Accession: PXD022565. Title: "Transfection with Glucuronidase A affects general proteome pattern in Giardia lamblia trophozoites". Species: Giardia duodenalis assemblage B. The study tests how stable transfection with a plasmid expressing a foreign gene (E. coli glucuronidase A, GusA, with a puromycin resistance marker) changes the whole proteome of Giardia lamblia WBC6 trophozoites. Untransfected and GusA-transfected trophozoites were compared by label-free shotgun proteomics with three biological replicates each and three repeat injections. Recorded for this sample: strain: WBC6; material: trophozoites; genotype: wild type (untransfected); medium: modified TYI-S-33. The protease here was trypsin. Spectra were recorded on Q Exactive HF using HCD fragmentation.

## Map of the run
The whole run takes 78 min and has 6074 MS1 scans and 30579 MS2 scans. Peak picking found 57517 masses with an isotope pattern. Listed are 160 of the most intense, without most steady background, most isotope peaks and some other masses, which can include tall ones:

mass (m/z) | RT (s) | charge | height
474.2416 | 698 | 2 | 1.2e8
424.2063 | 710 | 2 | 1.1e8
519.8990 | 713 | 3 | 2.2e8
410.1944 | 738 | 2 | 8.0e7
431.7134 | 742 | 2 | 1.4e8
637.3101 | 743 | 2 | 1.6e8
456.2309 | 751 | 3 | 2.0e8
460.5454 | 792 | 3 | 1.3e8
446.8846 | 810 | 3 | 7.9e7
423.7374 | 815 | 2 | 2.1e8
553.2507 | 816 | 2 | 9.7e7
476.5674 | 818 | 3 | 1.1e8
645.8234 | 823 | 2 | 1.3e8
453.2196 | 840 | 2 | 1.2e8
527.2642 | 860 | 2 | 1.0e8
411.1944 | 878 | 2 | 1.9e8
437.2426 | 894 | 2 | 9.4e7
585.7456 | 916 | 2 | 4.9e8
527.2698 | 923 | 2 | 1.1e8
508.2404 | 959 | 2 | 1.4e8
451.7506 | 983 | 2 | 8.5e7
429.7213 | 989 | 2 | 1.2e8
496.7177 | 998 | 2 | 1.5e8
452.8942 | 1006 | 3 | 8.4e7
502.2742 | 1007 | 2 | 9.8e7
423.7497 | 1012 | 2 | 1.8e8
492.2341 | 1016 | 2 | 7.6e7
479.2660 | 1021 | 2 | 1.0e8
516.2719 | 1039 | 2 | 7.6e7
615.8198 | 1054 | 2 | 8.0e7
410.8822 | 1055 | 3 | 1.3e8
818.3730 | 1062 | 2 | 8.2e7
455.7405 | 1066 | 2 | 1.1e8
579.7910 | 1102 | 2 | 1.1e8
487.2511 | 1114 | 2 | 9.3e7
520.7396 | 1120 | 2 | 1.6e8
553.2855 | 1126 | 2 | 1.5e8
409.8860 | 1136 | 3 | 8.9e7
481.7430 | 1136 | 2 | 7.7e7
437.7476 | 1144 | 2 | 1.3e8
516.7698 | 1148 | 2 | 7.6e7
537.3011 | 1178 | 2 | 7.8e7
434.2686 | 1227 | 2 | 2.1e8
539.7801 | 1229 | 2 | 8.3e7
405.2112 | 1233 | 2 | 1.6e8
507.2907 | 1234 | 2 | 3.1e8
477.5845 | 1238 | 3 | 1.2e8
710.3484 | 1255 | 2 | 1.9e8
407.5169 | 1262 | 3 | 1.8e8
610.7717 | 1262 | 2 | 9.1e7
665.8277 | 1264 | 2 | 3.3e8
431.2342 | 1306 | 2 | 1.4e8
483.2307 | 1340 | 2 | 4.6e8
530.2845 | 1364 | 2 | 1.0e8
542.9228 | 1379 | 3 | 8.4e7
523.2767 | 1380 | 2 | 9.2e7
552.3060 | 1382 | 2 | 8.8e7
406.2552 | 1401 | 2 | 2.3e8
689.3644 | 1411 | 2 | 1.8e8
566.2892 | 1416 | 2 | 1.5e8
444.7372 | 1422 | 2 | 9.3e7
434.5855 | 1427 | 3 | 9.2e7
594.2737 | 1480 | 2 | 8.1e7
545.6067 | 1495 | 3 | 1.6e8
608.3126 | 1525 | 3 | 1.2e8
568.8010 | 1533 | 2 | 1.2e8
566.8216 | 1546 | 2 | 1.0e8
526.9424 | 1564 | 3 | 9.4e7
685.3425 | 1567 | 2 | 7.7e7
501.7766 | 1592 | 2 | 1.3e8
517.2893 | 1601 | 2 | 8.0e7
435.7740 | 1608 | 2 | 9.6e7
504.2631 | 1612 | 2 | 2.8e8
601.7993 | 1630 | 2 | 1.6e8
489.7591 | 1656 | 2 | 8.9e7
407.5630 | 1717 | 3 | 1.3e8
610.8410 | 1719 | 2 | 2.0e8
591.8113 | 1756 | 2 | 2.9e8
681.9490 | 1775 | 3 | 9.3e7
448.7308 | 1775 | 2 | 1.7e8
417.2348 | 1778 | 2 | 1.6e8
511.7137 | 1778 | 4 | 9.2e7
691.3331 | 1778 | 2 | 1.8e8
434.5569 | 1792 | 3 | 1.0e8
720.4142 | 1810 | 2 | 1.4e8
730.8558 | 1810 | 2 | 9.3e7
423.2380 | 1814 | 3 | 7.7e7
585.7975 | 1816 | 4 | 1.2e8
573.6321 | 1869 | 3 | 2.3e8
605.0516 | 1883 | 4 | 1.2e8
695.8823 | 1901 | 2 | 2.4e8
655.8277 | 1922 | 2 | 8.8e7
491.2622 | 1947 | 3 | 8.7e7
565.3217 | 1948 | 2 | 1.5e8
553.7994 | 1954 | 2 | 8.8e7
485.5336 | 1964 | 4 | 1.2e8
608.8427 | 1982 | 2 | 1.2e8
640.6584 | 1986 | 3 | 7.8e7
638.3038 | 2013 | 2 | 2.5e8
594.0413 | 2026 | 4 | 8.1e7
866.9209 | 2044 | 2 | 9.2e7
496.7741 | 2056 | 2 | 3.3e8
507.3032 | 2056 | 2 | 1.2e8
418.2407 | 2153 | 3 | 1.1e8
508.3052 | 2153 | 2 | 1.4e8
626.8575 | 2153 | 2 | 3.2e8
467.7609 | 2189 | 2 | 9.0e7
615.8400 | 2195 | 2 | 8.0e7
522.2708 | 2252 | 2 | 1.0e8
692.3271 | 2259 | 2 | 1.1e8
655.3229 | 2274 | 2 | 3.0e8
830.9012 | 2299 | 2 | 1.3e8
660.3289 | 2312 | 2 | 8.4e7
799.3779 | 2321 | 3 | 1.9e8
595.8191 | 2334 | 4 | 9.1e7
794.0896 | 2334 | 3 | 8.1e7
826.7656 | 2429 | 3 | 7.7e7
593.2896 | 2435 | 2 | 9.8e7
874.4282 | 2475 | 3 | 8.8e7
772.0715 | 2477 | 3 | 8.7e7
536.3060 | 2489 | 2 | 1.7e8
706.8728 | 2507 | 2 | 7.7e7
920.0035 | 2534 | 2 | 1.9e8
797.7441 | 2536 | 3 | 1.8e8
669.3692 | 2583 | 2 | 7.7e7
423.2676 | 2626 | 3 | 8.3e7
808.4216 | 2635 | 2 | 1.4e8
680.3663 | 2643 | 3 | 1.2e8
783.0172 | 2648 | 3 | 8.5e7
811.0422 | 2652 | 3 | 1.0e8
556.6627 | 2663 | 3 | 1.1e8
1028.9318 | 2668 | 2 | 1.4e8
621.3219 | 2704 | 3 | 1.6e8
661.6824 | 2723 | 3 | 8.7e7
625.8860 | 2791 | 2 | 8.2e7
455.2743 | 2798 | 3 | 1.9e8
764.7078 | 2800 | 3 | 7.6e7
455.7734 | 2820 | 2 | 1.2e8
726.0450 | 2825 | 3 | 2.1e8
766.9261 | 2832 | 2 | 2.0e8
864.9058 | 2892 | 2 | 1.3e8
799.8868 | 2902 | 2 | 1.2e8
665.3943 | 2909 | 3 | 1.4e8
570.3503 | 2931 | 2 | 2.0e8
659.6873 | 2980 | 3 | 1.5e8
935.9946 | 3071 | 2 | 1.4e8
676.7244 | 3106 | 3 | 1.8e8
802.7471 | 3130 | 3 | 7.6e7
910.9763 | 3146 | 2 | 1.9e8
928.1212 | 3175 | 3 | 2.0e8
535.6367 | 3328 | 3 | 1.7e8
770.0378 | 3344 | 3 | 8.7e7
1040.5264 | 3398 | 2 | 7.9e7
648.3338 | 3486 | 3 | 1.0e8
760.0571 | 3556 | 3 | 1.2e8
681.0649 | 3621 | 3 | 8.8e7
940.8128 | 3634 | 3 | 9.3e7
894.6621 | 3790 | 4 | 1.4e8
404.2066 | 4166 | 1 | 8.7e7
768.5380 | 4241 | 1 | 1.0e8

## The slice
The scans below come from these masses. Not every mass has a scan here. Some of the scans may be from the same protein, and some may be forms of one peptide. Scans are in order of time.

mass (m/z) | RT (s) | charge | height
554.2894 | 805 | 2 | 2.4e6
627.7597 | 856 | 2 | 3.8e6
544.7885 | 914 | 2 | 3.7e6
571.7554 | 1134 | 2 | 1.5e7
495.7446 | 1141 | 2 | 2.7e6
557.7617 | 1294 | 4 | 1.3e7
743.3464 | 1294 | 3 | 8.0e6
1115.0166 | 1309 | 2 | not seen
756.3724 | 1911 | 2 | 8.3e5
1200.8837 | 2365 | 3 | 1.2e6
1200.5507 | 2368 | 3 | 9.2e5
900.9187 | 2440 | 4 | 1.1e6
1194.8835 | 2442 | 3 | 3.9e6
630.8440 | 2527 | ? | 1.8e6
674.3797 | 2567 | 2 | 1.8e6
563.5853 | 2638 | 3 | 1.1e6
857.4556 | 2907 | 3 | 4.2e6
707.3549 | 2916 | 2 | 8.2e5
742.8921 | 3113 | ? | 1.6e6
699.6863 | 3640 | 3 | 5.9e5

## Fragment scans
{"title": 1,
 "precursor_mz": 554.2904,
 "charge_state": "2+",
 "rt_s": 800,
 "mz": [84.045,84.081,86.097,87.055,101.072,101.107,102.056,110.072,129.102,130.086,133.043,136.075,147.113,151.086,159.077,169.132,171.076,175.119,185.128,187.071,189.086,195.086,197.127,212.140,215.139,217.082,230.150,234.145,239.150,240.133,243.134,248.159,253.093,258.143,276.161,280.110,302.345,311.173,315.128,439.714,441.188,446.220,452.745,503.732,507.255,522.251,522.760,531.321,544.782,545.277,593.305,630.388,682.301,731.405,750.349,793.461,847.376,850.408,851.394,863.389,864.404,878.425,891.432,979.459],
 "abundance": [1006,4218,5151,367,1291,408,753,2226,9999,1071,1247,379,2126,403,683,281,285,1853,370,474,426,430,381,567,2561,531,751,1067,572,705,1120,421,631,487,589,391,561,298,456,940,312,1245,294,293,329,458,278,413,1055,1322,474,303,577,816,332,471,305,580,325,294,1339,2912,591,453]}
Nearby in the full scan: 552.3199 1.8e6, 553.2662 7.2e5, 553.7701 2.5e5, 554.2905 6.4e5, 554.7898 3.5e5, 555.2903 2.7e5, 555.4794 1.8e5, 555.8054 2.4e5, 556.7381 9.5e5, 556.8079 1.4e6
What it could be:
1. KTPVNEYEK: firm, 99%
Ions assigned: 84.045 Imm-E-H2O; 84.081 Imm-K-NH3; 87.055 Imm-N; 101.107 a1; 102.056 Imm-E; 129.102 y1-H2O; 130.086 y1-NH3; 136.075 Imm-Y; 147.113 y1; 212.140 b2-H2O; 230.150 b2; 258.143 y2-H2O; 276.161 y2; 439.714 y7²⁺; 545.277 precursor-H2O²⁺; 682.301 y5; 878.425 y7; 979.459 y8

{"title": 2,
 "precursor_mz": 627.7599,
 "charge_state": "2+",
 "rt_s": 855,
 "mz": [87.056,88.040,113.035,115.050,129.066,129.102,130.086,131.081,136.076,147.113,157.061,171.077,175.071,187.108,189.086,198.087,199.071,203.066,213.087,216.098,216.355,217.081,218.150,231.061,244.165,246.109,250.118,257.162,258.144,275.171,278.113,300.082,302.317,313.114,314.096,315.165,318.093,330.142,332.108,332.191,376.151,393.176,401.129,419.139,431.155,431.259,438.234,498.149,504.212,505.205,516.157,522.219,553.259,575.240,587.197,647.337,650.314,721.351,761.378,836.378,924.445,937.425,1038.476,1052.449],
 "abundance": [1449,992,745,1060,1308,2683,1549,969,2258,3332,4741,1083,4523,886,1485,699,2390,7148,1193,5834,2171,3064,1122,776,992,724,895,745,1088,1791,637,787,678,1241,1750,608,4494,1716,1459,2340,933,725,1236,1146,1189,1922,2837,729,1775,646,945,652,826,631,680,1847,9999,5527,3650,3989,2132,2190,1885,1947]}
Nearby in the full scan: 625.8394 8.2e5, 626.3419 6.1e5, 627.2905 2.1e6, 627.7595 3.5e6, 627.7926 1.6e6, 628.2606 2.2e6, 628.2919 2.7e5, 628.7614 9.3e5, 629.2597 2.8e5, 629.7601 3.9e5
What it could be:
1. SDDTDAPDYQK: firm, 99%
Ions assigned: 88.040 Imm-D; 129.102 y1-H2O; 130.086 y1-NH3; 136.076 Imm-Y; 147.113 y1; 175.071 a2; 189.086 internal DT-CO; 199.071 internal DT-H2O; 203.066 b2; 213.087 internal PD; 217.081 internal DT; 231.061 internal DD; 257.162 y2-H2O; 258.144 y2-NH3; 275.171 y2; 300.082 b3-H2O; 314.096 internal DDT-H2O; 318.093 b3; 332.108 internal DDT; 376.151 internal PDY; 401.129 b4-H2O; 419.139 b4; 438.234 y3; 504.212 internal PDYQ; 516.157 b5-H2O; 553.259 y4; 575.240 y10-H2O²⁺; 587.197 b6-H2O; 650.314 y5; 721.351 y6; 836.378 y7; 937.425 y8; 1052.449 y9

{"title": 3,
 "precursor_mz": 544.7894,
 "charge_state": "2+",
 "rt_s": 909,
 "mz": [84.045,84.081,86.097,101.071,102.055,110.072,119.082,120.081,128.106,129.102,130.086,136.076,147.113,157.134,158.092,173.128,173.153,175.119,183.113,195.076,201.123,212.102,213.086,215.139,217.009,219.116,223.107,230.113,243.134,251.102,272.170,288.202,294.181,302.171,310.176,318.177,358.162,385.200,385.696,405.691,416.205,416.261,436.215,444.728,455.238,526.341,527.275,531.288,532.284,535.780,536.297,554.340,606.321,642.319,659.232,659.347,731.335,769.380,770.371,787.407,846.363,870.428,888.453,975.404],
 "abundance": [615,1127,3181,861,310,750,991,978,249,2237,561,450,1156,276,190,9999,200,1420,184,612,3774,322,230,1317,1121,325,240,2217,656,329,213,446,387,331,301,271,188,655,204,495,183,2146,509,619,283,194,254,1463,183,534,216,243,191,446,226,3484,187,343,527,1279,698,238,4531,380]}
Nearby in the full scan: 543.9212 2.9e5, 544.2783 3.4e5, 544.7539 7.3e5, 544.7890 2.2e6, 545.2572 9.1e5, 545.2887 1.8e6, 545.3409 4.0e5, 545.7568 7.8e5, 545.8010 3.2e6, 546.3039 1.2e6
What it could be:
1. TVTQQDGALR: firm, 99%
Ions assigned: 84.045 Imm-Q-NH3; 86.097 Imm-L/I; 101.071 Imm-Q; 158.092 y1-NH3; 173.128 a2; 175.119 y1; 183.113 b2-H2O; 201.123 b2; 212.102 internal TQ-H2O; 230.113 internal TQ; 288.202 y2; 302.171 b3; 385.200 y7-H2O²⁺; 385.696 y7-NH3²⁺; 416.261 y4; 436.215 y8-NH3²⁺; 444.728 y8²⁺; 531.288 y5; 535.780 precursor-H2O²⁺; 642.319 y6-NH3; 659.347 y6; 787.407 y7; 888.453 y8

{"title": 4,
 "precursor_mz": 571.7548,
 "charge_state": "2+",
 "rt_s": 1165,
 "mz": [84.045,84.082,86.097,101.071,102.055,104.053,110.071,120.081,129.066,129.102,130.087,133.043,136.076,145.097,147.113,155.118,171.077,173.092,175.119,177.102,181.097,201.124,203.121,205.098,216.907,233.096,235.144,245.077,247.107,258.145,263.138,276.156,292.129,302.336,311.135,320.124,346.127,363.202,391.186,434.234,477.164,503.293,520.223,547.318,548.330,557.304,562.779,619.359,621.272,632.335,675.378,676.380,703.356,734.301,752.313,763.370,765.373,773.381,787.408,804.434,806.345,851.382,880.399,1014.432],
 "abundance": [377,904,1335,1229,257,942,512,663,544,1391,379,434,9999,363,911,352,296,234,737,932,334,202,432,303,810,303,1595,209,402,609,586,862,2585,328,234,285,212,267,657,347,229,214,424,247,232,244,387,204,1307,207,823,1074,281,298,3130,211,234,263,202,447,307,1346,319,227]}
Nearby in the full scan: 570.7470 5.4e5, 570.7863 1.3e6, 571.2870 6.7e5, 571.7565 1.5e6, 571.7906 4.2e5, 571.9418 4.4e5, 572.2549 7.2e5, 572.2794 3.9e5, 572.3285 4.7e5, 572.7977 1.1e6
What it could be:
1. GAYVMTEDEK: firm, 99%
Ions assigned: 84.045 Imm-E-H2O; 84.082 Imm-K-NH3; 101.071 a2; 102.055 Imm-E; 104.053 Imm-M; 129.066 b2; 129.102 y1-H2O; 130.087 y1-NH3; 136.076 Imm-Y; 147.113 y1; 233.096 internal MT; 235.144 internal YV-CO; 245.077 internal ED; 258.145 y2-H2O; 263.138 internal YV; 276.156 y2; 292.129 b3; 311.135 y5²⁺; 346.127 internal TED; 391.186 y3; 477.164 internal MTED; 520.223 y4; 621.272 y5; 734.301 y6-H2O; 752.313 y6; 851.382 y7; 1014.432 y8

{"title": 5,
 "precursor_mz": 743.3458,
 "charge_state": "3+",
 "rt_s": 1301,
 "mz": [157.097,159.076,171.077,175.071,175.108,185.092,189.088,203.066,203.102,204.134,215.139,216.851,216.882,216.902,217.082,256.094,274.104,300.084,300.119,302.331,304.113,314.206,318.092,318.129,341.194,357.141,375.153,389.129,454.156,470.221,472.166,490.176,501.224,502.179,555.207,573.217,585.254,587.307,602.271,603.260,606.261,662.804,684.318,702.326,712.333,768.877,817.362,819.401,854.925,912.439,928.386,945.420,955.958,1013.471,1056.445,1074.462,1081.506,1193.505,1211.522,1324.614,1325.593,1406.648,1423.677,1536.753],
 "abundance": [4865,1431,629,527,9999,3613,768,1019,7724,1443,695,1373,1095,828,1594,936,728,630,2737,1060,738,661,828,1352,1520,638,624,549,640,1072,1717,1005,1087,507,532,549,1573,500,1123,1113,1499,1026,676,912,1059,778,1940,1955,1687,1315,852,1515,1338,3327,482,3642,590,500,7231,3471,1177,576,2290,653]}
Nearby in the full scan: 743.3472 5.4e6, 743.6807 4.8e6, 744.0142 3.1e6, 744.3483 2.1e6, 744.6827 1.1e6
What it could be:
1. TTDSDATIVIHEQSQTC[Carbamidomethyl]HGK: firm, 99%
Ions assigned: 175.071 internal DS-CO; 175.108 a2; 185.092 b2-H2O; 189.088 internal TD-CO; 203.066 internal DS; 203.102 b2; 204.134 y2; 215.139 internal TI; 217.082 internal TD; 256.094 internal SDA-H2O; 274.104 internal SDA; 300.084 internal DSD-H2O; 300.119 b3-H2O; 304.113 internal TDS; 314.206 internal TIV; 318.092 internal DSD; 318.129 b3; 341.194 y3; 375.153 internal SDAT; 389.129 internal DSDA; 501.224 y4; 502.179 b5-H2O; 573.217 b6-H2O; 602.271 y5; 606.261 y10²⁺; 662.804 y11²⁺; 712.333 y12²⁺; 768.877 y13²⁺; 817.362 y7; 819.401 y14²⁺; 854.925 y15²⁺; 912.439 y16²⁺; 928.386 y8-NH3; 945.420 y8; 955.958 y17²⁺; 1013.471 y18²⁺; 1056.445 y9-H2O; 1074.462 y9; 1193.505 y10-H2O; 1211.522 y10; 1324.614 y11; 1406.648 y12-NH3; 1423.677 y12; 1536.753 y13

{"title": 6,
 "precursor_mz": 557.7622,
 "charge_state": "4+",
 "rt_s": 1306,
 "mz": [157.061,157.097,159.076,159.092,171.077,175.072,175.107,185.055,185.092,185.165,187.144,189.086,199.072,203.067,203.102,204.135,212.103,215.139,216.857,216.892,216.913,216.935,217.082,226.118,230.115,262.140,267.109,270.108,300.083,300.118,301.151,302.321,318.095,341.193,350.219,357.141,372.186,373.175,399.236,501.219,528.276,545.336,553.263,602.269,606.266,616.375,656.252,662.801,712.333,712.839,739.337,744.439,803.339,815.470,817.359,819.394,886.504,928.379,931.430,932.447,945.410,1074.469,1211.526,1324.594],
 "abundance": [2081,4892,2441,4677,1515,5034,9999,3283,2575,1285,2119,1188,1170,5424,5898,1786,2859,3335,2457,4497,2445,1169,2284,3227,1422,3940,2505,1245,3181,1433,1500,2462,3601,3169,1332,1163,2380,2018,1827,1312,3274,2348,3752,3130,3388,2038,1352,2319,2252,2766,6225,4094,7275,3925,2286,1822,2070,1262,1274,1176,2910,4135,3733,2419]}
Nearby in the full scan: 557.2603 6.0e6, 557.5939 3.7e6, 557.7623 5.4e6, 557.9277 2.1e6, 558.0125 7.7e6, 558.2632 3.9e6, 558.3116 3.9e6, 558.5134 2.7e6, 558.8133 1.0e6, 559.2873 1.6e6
The same neutral mass as scan 5, at another charge and at about the same time. The peaks in common include scan 5's y8, y9, y10, y10²⁺, y11, y11²⁺, y12²⁺ and y14²⁺.
What it could be:
1. TTDSDATIVIHEQSQTC[Carbamidomethyl]HGK: firm, 99%
Ions assigned: 175.107 a2; 185.092 b2-H2O; 203.102 b2; 204.135 y2; 300.083 internal DSD-H2O; 300.118 b3-H2O; 318.095 internal DSD; 341.193 y3; 350.219 internal VIH; 501.219 y4; 553.263 precursor-H2O⁴⁺; 602.269 y5; 606.266 y10²⁺; 662.801 y11²⁺; 712.333 y12²⁺; 712.839 y12²⁺ isotope; 817.359 y7; 819.394 y14²⁺; 928.379 y8-NH3; 945.410 y8; 1074.469 y9; 1211.526 y10; 1324.594 y11

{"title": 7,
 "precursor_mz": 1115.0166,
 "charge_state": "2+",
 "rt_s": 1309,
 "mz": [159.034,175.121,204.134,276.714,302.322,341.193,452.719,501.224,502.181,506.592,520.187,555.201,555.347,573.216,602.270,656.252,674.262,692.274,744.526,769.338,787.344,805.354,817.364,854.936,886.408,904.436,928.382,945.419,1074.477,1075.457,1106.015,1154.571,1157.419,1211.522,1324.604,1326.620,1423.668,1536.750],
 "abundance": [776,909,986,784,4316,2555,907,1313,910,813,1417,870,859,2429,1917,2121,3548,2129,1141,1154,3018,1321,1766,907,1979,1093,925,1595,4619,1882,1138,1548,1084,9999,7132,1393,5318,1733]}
What it could be:
1. TTDSDATIVIHEQSQTC[Carbamidomethyl]HGK with an M+1 precursor: firm, 99%
Ions assigned: 204.134 y2; 341.193 y3; 501.224 y4; 502.181 b5-H2O; 520.187 b5; 573.216 b6-H2O; 602.270 y5; 674.262 b7-H2O; 692.274 b7; 787.344 b8-H2O; 805.354 b8; 817.364 y7; 886.408 b9-H2O; 945.419 y8; 1154.571 b11; 1211.522 y10; 1324.604 y11; 1423.668 y12; 1536.750 y13

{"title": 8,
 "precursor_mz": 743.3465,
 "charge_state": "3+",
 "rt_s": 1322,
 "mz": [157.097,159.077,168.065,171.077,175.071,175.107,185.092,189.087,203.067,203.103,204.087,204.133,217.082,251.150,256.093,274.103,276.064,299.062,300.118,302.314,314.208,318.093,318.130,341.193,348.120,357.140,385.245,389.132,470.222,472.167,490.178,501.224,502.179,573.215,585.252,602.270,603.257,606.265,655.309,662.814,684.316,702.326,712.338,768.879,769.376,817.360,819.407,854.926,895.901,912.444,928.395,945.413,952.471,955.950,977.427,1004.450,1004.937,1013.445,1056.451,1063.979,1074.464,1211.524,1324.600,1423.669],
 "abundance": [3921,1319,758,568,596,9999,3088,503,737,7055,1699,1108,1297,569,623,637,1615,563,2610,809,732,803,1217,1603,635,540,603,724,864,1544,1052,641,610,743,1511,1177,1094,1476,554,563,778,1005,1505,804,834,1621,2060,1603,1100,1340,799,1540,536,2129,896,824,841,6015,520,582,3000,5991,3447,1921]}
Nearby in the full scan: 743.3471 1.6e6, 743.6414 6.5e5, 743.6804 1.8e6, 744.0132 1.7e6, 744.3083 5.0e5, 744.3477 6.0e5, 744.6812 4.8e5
The same neutral mass as scan 6, at another charge and at about the same time. Shared peaks include that scan's y8, y9, y10, y10²⁺, y11, y11²⁺, y12²⁺ and y14²⁺.
What it could be:
1. TTDSDATIVIHEQSQTC[Carbamidomethyl]HGK: firm, 99%
Ions assigned: 175.071 internal DS-CO; 175.107 a2; 185.092 b2-H2O; 189.087 internal TD-CO; 203.067 internal DS; 203.103 b2; 204.133 y2; 217.082 internal TD; 251.150 internal IH; 256.093 internal SDA-H2O; 274.103 internal SDA; 300.118 b3-H2O; 314.208 internal TIV; 318.093 internal DSD; 318.130 b3; 341.193 y3; 385.245 internal ATIV; 389.132 internal DSDA; 501.224 y4; 502.179 b5-H2O; 573.215 b6-H2O; 585.252 y5-NH3; 602.270 y5; 606.265 y10²⁺; 662.814 y11²⁺; 712.338 y12²⁺; 768.879 y13²⁺; 769.376 y13²⁺ isotope; 817.360 y7; 819.407 y14²⁺; 854.926 y15²⁺; 912.444 y16²⁺; 928.395 y8-NH3; 945.413 y8; 955.950 y17²⁺; 1004.450 b18-NH3²⁺; 1056.451 y9-H2O; 1063.979 y19²⁺; 1074.464 y9; 1211.524 y10; 1324.600 y11; 1423.669 y12

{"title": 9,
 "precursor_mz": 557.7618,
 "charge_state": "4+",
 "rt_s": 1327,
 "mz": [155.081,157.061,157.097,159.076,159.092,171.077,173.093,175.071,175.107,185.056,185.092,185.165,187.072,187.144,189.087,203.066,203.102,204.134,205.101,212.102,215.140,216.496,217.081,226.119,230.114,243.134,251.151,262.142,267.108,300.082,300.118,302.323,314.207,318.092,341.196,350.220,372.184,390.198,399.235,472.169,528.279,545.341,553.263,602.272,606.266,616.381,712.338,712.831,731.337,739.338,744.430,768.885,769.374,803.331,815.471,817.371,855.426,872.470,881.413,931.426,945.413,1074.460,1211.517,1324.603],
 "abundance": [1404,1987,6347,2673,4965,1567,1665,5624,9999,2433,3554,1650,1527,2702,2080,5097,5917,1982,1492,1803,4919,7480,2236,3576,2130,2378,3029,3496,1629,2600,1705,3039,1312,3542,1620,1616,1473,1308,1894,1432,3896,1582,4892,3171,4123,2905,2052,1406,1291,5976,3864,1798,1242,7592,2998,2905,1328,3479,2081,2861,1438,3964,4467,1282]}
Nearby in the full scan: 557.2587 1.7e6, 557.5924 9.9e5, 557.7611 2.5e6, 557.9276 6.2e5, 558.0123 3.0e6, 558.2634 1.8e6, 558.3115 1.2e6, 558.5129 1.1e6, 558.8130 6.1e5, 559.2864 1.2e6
Same neutral mass as scan 8, at another charge and at about the same time. The peaks in common include that scan's y7, y8, y9, y10, y10²⁺, y11, y12²⁺ and y13²⁺.
What it could be:
1. TTDSDATIVIHEQSQTC[Carbamidomethyl]HGK: firm, 99%
Ions assigned: 175.107 a2; 185.092 b2-H2O; 203.102 b2; 204.134 y2; 300.082 internal DSD-H2O; 300.118 b3-H2O; 314.207 internal TIV; 318.092 internal DSD; 341.196 y3; 350.220 internal VIH; 553.263 precursor-H2O⁴⁺; 602.272 y5; 606.266 y10²⁺; 712.338 y12²⁺; 768.885 y13²⁺; 817.371 y7; 945.413 y8; 1074.460 y9; 1211.517 y10; 1324.603 y11

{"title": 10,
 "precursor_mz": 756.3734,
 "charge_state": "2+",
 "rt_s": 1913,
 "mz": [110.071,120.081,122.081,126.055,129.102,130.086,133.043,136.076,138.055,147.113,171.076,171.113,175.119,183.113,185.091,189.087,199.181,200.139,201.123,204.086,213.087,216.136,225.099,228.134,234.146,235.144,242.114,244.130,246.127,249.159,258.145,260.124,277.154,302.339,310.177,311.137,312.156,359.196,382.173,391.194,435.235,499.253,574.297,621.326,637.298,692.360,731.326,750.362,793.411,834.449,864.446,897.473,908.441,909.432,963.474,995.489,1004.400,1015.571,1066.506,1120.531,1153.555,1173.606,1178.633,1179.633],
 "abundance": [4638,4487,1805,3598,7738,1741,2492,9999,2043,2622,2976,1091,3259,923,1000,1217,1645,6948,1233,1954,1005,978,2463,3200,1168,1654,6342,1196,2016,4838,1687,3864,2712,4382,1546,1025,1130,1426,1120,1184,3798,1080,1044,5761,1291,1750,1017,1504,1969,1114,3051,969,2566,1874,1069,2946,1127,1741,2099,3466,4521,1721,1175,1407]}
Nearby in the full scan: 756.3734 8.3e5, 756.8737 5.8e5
What it could be:
1. TSAVSAMATAPDVYK: firm, 99%
Ions assigned: 129.102 y1-H2O; 130.086 y1-NH3; 136.076 Imm-Y; 147.113 y1; 171.076 b2-H2O; 189.087 b2; 242.114 b3-H2O; 244.130 internal ATA; 258.145 internal SAV; 260.124 b3; 310.177 y2; 312.156 internal PDV; 359.196 b4; 499.253 b6-H2O; 621.326 y5; 692.360 y6; 793.411 y7; 864.446 y8; 995.489 y9; 1153.555 y11

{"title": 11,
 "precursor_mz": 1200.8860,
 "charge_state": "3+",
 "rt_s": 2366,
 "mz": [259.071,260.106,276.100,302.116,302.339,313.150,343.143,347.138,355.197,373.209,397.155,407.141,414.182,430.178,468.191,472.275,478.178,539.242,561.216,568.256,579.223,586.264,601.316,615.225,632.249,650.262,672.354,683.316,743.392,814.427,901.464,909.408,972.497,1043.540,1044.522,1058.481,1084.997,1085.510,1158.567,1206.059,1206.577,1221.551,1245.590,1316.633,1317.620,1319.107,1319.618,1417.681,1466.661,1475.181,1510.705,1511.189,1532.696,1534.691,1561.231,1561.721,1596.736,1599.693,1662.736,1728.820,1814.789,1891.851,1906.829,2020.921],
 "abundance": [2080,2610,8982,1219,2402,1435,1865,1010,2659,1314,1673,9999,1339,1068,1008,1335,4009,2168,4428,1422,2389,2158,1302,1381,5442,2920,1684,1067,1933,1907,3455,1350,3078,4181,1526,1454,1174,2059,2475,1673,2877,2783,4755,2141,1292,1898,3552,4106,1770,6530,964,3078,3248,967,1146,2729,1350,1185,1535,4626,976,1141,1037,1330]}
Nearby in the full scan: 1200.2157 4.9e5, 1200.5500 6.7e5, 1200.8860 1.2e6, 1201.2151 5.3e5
What it could be:
1. M[Oxidation]QMATAPTNPEPHGVEYPVDTASDAASAAAEVEPK with an M+2 precursor: good, 90%
2. MQM[Oxidation]ATAPTNPEPHGVEYPVDTASDAASAAAEVEPK with an M+2 precursor: speculative, 5%
The fragments leave the site open.
Ions assigned (best match): 259.071 b2-NH3; 260.106 internal QM; 276.100 b2; 313.150 internal PTN; 343.143 b3-CH4SO; 355.197 y3-H2O; 373.209 y3; 407.141 b3; 414.182 b4-CH4SO; 472.275 y4; 478.178 b4; 539.242 internal PTNPE; 561.216 b5-H2O; 579.223 b5; 586.264 b6-CH4SO; 601.316 y5; 632.249 b6-H2O; 650.262 b6; 672.354 y6; 683.316 b7-CH4SO; 743.392 y7; 814.427 y8; 901.464 y9; 972.497 y10; 1043.540 y11; 1158.567 y12; 1206.059 y24²⁺; 1221.551 b12-CH4SO; 1245.590 y13; 1316.633 y14; 1319.107 y26²⁺; 1319.618 y26²⁺ isotope; 1417.681 y15; 1466.661 y29-NH3²⁺; 1475.181 y29²⁺; 1510.705 y30²⁺; 1532.696 y16; 1561.231 y31²⁺; 1561.721 y31²⁺ isotope; 1596.736 y32²⁺; 1728.820 y18; 2020.921 y20

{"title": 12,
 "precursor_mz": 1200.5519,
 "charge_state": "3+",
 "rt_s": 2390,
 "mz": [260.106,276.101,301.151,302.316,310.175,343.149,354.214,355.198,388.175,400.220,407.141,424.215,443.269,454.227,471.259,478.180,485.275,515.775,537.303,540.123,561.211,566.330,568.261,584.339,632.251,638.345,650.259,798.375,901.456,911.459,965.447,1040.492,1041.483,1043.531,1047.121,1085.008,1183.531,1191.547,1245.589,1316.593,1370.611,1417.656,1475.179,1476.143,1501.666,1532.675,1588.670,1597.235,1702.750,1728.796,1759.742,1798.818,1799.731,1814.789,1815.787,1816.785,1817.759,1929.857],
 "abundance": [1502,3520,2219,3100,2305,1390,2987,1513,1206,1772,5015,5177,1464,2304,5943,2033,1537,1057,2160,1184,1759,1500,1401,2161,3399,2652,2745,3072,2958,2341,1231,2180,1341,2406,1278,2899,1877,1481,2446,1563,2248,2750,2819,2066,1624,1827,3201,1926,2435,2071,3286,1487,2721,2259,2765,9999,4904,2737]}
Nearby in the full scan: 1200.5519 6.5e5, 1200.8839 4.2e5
What it could be:
1. MQM[Oxidation]ATAPTNPEPHGVEYPVDTASDAASAAAEVEPK with an M+1 precursor: tentative, 45%
2. M[Oxidation]QMATAPTNPEPHGVEYPVDTASDAASAAAEVEPK with an M+1 precursor: tentative, 45%
The fragments leave the site open.
Ions assigned (best match): 260.106 b2; 301.151 internal AASA; 355.198 y3-H2O; 407.141 b3; 478.180 b4; 561.211 b5-H2O; 632.251 b6-H2O; 650.259 b6; 901.456 y9; 1043.531 y11; 1245.589 y13; 1417.656 y15; 1475.179 y29²⁺; 1501.666 y30-H2O²⁺; 1532.675 y16; 1728.796 y18

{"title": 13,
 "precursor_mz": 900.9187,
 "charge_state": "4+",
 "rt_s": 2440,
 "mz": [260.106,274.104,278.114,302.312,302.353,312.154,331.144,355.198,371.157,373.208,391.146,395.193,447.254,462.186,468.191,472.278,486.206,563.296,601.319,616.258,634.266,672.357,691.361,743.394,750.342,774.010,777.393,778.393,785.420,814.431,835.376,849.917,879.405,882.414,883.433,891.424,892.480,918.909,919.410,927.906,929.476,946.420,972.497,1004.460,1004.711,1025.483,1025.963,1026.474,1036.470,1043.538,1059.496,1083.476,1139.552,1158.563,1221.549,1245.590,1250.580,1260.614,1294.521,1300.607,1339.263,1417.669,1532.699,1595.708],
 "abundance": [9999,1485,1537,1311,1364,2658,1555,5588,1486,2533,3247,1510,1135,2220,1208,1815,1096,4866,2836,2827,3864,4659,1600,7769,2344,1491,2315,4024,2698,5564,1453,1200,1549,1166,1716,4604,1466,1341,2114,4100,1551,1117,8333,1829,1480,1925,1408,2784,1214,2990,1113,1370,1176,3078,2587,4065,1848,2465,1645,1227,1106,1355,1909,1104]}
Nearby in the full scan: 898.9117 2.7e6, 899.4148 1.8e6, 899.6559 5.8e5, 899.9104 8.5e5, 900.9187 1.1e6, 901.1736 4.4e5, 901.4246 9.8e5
What it could be:
1. MQMATAPTNPEPH[Oxidation]GVEYPVDTASDAASAAAEVEPK with an M+2 precursor: tentative, 40%
2. MQMATAPTNPEPHGVEYP[Oxidation]VDTASDAASAAAEVEPK with an M+2 precursor: speculative, 35%
3. MQMATAPTNP[Oxidation]EPHGVEYPVDTASDAASAAAEVEPK with an M+2 precursor: speculative, 10%
4. MQMATAPTNPEP[Oxidation]HGVEYPVDTASDAASAAAEVEPK with an M+2 precursor: speculative, 10%
The fragments leave the site open.
Ions assigned (best match): 260.106 b2; 274.104 internal ASD; 312.154 internal PVD; 331.144 internal QMA; 355.198 y3-H2O; 373.208 y3; 391.146 b3; 462.186 b4; 472.278 y4; 601.319 y5; 616.258 b6-H2O; 634.266 b6; 672.357 y6; 743.394 y7; 814.431 y8; 946.420 b9; 972.497 y10; 1043.538 y11; 1158.563 y12; 1245.590 y13; 1417.669 y15; 1532.699 y16

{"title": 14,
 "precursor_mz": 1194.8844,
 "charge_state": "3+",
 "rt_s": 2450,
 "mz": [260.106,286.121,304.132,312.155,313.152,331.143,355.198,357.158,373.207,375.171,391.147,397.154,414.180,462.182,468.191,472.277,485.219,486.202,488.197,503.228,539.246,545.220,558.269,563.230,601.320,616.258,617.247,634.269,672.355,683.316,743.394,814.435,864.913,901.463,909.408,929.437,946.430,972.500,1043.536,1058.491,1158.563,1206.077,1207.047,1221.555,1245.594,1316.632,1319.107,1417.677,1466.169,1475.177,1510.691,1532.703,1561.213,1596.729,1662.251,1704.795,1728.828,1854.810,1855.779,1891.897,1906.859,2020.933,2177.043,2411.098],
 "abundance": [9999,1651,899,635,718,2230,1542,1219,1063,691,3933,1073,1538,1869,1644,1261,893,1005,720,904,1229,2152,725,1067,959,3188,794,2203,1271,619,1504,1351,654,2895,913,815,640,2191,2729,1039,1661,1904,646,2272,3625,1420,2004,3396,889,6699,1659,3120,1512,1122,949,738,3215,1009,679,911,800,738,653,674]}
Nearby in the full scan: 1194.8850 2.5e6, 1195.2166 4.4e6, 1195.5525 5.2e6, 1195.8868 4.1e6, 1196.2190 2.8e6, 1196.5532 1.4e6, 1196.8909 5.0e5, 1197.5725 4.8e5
What it could be:
1. MQMATAPTNPEPHGVEYPVDTASDAASAAAEVEPK: firm, 99%
Ions assigned: 260.106 b2; 286.121 internal MAT-H2O; 304.132 internal MAT; 312.155 internal PVD; 313.152 internal PTN; 331.143 internal QMA; 355.198 y3-H2O; 373.207 y3; 375.171 internal MATA; 391.147 b3; 462.182 b4; 472.277 y4; 539.246 internal PTNPE; 545.220 b5-H2O; 563.230 b5; 601.320 y5; 616.258 b6-H2O; 617.247 b6-NH3; 634.269 b6; 672.355 y6; 683.316 internal PHGVEY; 743.394 y7; 814.435 y8; 864.913 y18²⁺; 901.463 y9; 972.500 y10; 1043.536 y11; 1158.563 y12; 1206.077 y24²⁺; 1245.594 y13; 1316.632 y14; 1319.107 y26²⁺; 1417.677 y15; 1466.169 y29-H2O²⁺; 1475.177 y29²⁺; 1510.691 y30²⁺; 1532.703 y16; 1561.213 y31²⁺; 1662.251 y33²⁺; 1728.828 y18; 1854.810 b17; 1891.897 y19; 2020.933 y20; 2177.043 y22

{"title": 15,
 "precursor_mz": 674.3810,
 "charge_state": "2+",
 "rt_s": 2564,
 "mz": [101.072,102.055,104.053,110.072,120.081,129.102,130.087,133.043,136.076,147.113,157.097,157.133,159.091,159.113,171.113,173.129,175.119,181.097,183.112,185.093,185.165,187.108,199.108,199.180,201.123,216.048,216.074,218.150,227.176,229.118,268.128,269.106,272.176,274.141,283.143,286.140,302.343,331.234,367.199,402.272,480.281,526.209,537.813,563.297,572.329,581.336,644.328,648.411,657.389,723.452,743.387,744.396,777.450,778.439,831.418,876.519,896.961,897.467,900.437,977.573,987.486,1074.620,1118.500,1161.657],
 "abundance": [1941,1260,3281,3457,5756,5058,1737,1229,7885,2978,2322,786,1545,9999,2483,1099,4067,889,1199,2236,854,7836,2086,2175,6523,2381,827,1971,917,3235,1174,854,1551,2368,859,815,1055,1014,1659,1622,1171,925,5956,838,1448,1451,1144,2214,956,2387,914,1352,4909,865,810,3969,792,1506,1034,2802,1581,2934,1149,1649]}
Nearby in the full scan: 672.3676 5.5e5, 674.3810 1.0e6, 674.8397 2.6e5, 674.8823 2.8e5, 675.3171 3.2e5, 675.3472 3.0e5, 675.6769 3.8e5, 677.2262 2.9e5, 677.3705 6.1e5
What it could be:
1. SVSPTVEFVALAK: firm, 99%
Ions assigned: 102.055 Imm-E; 120.081 Imm-F; 129.102 y1-H2O; 130.087 y1-NH3; 147.113 y1; 157.097 internal SP-CO; 159.113 a2; 171.113 internal VA; 181.097 internal PT-H2O; 185.093 internal SP; 187.108 b2; 199.108 internal PT; 201.123 y2-NH3; 218.150 y2; 229.118 internal VE; 268.128 internal SPT-H2O; 274.141 b3; 286.140 internal SPT; 331.234 y3; 402.272 y4; 480.281 y9-H2O²⁺; 537.813 y10²⁺; 572.329 y11-H2O²⁺; 581.336 y11²⁺; 648.411 y6; 777.450 y7; 876.519 y8; 977.573 y9; 1074.620 y10; 1161.657 y11

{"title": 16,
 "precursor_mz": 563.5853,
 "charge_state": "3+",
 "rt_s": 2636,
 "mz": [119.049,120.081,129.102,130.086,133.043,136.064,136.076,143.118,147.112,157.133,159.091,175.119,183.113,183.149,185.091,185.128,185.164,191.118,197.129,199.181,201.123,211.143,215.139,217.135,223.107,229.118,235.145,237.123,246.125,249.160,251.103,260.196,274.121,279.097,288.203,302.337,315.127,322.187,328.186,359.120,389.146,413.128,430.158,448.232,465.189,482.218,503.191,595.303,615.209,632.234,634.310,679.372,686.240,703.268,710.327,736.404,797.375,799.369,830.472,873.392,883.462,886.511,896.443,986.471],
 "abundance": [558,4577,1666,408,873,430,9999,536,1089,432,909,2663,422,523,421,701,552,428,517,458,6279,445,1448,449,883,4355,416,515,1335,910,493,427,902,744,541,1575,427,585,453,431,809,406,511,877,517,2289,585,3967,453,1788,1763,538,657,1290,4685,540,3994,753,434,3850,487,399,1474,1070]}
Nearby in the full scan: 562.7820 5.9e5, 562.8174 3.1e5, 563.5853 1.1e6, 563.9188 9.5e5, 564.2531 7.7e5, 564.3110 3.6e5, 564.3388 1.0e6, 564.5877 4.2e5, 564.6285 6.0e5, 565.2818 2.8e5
What it could be: not identified

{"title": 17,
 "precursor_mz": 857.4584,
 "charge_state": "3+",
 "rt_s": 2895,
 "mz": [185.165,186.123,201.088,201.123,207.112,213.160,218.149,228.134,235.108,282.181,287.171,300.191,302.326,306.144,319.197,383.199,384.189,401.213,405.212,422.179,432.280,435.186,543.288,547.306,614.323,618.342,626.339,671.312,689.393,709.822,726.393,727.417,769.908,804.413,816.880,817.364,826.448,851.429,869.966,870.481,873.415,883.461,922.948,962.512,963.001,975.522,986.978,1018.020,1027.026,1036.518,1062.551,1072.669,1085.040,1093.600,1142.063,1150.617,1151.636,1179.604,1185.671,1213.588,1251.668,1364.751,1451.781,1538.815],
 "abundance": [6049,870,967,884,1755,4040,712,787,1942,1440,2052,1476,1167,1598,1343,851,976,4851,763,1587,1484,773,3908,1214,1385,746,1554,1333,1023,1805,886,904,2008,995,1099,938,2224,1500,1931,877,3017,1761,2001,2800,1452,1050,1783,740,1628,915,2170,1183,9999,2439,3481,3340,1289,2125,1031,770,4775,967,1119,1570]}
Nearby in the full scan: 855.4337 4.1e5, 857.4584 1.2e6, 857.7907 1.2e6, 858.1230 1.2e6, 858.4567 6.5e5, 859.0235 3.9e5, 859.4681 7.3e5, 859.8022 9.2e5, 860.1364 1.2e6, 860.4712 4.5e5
What it could be:
1. IVSFAEGQSLSSITGPLGHAADITAK: good, 90%
Ions assigned: 185.165 a2; 201.088 internal AE; 201.123 y2-NH3; 207.112 internal SF-CO; 213.160 b2; 218.149 y2; 235.108 internal SF; 282.181 b3-H2O; 300.191 b3; 306.144 internal SFA; 319.197 y3; 405.212 y8-NH3²⁺; 432.280 y4; 435.186 internal SFAE; 547.306 y5; 618.342 y6; 626.339 y13²⁺; 689.393 y7; 726.393 y15²⁺; 769.908 y16²⁺; 826.448 y8; 869.966 y18²⁺; 883.461 y9; 962.512 y20²⁺; 1018.020 y21-H2O²⁺; 1027.026 y21²⁺; 1062.551 y22²⁺; 1093.600 y11; 1150.617 y12; 1179.604 y24²⁺; 1251.668 y13; 1364.751 y14; 1451.781 y15; 1538.815 y16

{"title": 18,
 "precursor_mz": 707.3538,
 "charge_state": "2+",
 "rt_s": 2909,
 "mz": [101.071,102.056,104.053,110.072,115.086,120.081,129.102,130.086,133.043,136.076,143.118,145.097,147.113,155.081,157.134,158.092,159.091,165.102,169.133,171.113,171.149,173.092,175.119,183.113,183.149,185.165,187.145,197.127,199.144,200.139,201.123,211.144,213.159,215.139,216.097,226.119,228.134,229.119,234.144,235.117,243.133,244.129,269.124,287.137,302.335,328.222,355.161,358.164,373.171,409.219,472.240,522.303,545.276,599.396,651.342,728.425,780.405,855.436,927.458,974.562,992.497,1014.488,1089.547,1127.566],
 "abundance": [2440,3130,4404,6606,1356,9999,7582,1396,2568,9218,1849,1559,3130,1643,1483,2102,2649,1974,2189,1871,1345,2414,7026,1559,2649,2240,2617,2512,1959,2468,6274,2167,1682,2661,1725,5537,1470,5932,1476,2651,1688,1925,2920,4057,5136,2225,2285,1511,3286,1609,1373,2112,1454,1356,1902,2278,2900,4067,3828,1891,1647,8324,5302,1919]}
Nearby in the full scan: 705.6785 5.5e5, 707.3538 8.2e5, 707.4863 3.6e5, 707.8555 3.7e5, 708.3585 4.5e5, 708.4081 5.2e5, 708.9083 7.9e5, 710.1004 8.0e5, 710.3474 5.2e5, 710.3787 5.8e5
What it could be:
1. ATNLSFEELFSR: firm, 99%
Ions assigned: 102.056 Imm-E; 120.081 Imm-F; 145.097 a2; 155.081 b2-H2O; 158.092 y1-NH3; 173.092 b2; 175.119 y1; 269.124 b3-H2O; 287.137 b3; 409.219 y3; 522.303 y4; 651.342 y5; 927.458 y7; 1014.488 y8; 1127.566 y9

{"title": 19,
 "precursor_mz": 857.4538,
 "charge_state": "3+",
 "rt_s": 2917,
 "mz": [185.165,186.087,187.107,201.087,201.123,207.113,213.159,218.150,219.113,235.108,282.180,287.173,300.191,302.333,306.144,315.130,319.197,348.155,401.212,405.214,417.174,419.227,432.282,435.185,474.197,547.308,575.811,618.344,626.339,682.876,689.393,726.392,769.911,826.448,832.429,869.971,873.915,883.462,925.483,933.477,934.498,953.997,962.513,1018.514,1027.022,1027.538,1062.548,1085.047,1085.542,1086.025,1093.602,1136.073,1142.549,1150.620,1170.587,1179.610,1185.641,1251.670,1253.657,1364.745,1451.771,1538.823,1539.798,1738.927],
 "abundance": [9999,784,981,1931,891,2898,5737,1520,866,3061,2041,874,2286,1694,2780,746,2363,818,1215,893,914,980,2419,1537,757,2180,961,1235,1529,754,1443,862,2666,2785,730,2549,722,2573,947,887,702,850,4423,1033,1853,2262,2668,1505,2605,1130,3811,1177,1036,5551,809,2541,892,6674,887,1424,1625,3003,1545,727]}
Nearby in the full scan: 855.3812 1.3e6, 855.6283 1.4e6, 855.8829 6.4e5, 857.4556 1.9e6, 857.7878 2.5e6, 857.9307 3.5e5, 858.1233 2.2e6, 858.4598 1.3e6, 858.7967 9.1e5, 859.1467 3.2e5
Same precursor as scan 17 and at about the same time. Recurring here: that scan's y15²⁺, y16, y16²⁺, y18²⁺, y20²⁺, y21²⁺, y22²⁺ and y24²⁺.
What it could be:
1. IVSFAEGQSLSSITGPLGHAADITAK: firm, 99%
Ions assigned: 185.165 a2; 186.087 internal GQ; 187.107 internal VS; 201.087 internal AE; 201.123 y2-NH3; 207.113 internal SF-CO; 213.159 b2; 218.150 y2; 219.113 internal FA; 235.108 internal SF; 282.180 b3-H2O; 300.191 b3; 306.144 internal SFA; 315.130 internal EGQ; 319.197 y3; 348.155 internal FAE; 405.214 y8-NH3²⁺; 432.282 y4; 435.185 internal SFAE; 547.308 y5; 575.811 y12²⁺; 618.344 y6; 626.339 y13²⁺; 682.876 y14²⁺; 689.393 y7; 726.392 y15²⁺; 769.911 y16²⁺; 826.448 y8; 832.429 b8; 869.971 y18²⁺; 883.462 y9; 925.483 y19-NH3²⁺; 953.997 y20-NH3²⁺; 962.513 y20²⁺; 1018.514 y21-NH3²⁺; 1027.022 y21²⁺; 1062.548 y22²⁺; 1093.602 y11; 1136.073 y23²⁺; 1150.620 y12; 1170.587 y24-H2O²⁺; 1179.610 y24²⁺; 1251.670 y13; 1364.745 y14; 1451.771 y15; 1538.823 y16; 1738.927 y18

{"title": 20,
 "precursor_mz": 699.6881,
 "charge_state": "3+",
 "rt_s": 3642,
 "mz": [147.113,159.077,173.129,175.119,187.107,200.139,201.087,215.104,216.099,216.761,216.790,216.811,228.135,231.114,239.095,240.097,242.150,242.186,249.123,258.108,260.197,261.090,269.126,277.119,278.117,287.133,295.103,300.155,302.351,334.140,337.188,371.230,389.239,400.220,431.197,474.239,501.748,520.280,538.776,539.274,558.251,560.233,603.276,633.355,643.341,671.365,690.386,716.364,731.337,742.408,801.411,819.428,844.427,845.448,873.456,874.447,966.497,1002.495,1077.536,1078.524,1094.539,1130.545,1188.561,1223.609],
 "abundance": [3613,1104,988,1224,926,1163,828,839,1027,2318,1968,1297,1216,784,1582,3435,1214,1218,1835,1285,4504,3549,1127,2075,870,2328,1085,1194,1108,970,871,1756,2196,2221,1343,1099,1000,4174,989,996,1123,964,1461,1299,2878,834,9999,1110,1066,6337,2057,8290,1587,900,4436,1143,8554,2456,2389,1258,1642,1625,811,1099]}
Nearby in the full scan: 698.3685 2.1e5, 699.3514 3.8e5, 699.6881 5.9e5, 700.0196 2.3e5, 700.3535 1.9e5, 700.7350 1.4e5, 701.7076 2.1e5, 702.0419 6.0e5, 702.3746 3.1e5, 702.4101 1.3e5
What it could be:
1. ASQLKDVMEQFEGLMELK with an M+1 precursor: firm, 99%
Ions assigned: 147.113 y1; 159.077 b2; 187.107 internal DV-CO; 215.104 internal DV; 216.099 internal SQ; 231.114 internal VM; 240.097 internal EQ-H2O; 242.150 internal QL; 242.186 y2-H2O; 249.123 internal FE-CO; 258.108 internal EQ; 260.197 y2; 261.090 internal ME; 269.126 b3-H2O; 277.119 internal FE; 287.133 b3; 300.155 internal EGL; 334.140 internal FEG; 337.188 y6-NH3²⁺; 371.230 y3-H2O; 389.239 y3; 400.220 b4; 431.197 internal EGLM; 474.239 internal KDVM; 501.748 b9²⁺; 520.280 y4; 538.776 y9-H2O²⁺; 539.274 y9-NH3²⁺; 633.355 y5; 643.341 b6; 690.386 y6; 742.408 b7; 801.411 y7-H2O; 819.428 y7; 873.456 b8; 966.497 y8; 1002.495 b9; 1077.536 y9-NH3; 1130.545 b10; 1223.609 y10

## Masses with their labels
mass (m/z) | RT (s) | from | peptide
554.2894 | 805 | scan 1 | KTPVNEYEK
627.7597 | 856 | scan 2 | SDDTDAPDYQK
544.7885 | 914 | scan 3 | TVTQQDGALR
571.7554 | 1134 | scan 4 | GAYVMTEDEK
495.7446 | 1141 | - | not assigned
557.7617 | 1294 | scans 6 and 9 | TTDSDATIVIHEQSQTC[Carbamidomethyl]HGK
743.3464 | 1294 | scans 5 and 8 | TTDSDATIVIHEQSQTC[Carbamidomethyl]HGK
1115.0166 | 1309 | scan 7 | TTDSDATIVIHEQSQTC[Carbamidomethyl]HGK with an M+1 precursor
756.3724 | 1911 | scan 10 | TSAVSAMATAPDVYK
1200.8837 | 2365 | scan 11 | M[Oxidation]QMATAPTNPEPHGVEYPVDTASDAASAAAEVEPK with an M+2 precursor (site uncertain)
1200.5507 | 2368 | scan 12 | MQM[Oxidation]ATAPTNPEPHGVEYPVDTASDAASAAAEVEPK with an M+1 precursor (site uncertain)
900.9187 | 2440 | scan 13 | MQMATAPTNPEPH[Oxidation]GVEYPVDTASDAASAAAEVEPK with an M+2 precursor (site uncertain)
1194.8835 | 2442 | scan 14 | MQMATAPTNPEPHGVEYPVDTASDAASAAAEVEPK
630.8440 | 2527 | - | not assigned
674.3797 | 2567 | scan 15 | SVSPTVEFVALAK
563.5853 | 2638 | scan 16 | not assigned
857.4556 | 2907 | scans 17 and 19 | IVSFAEGQSLSSITGPLGHAADITAK
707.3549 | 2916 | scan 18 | ATNLSFEELFSR
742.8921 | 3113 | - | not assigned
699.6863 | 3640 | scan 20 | ASQLKDVMEQFEGLMELK with an M+1 precursor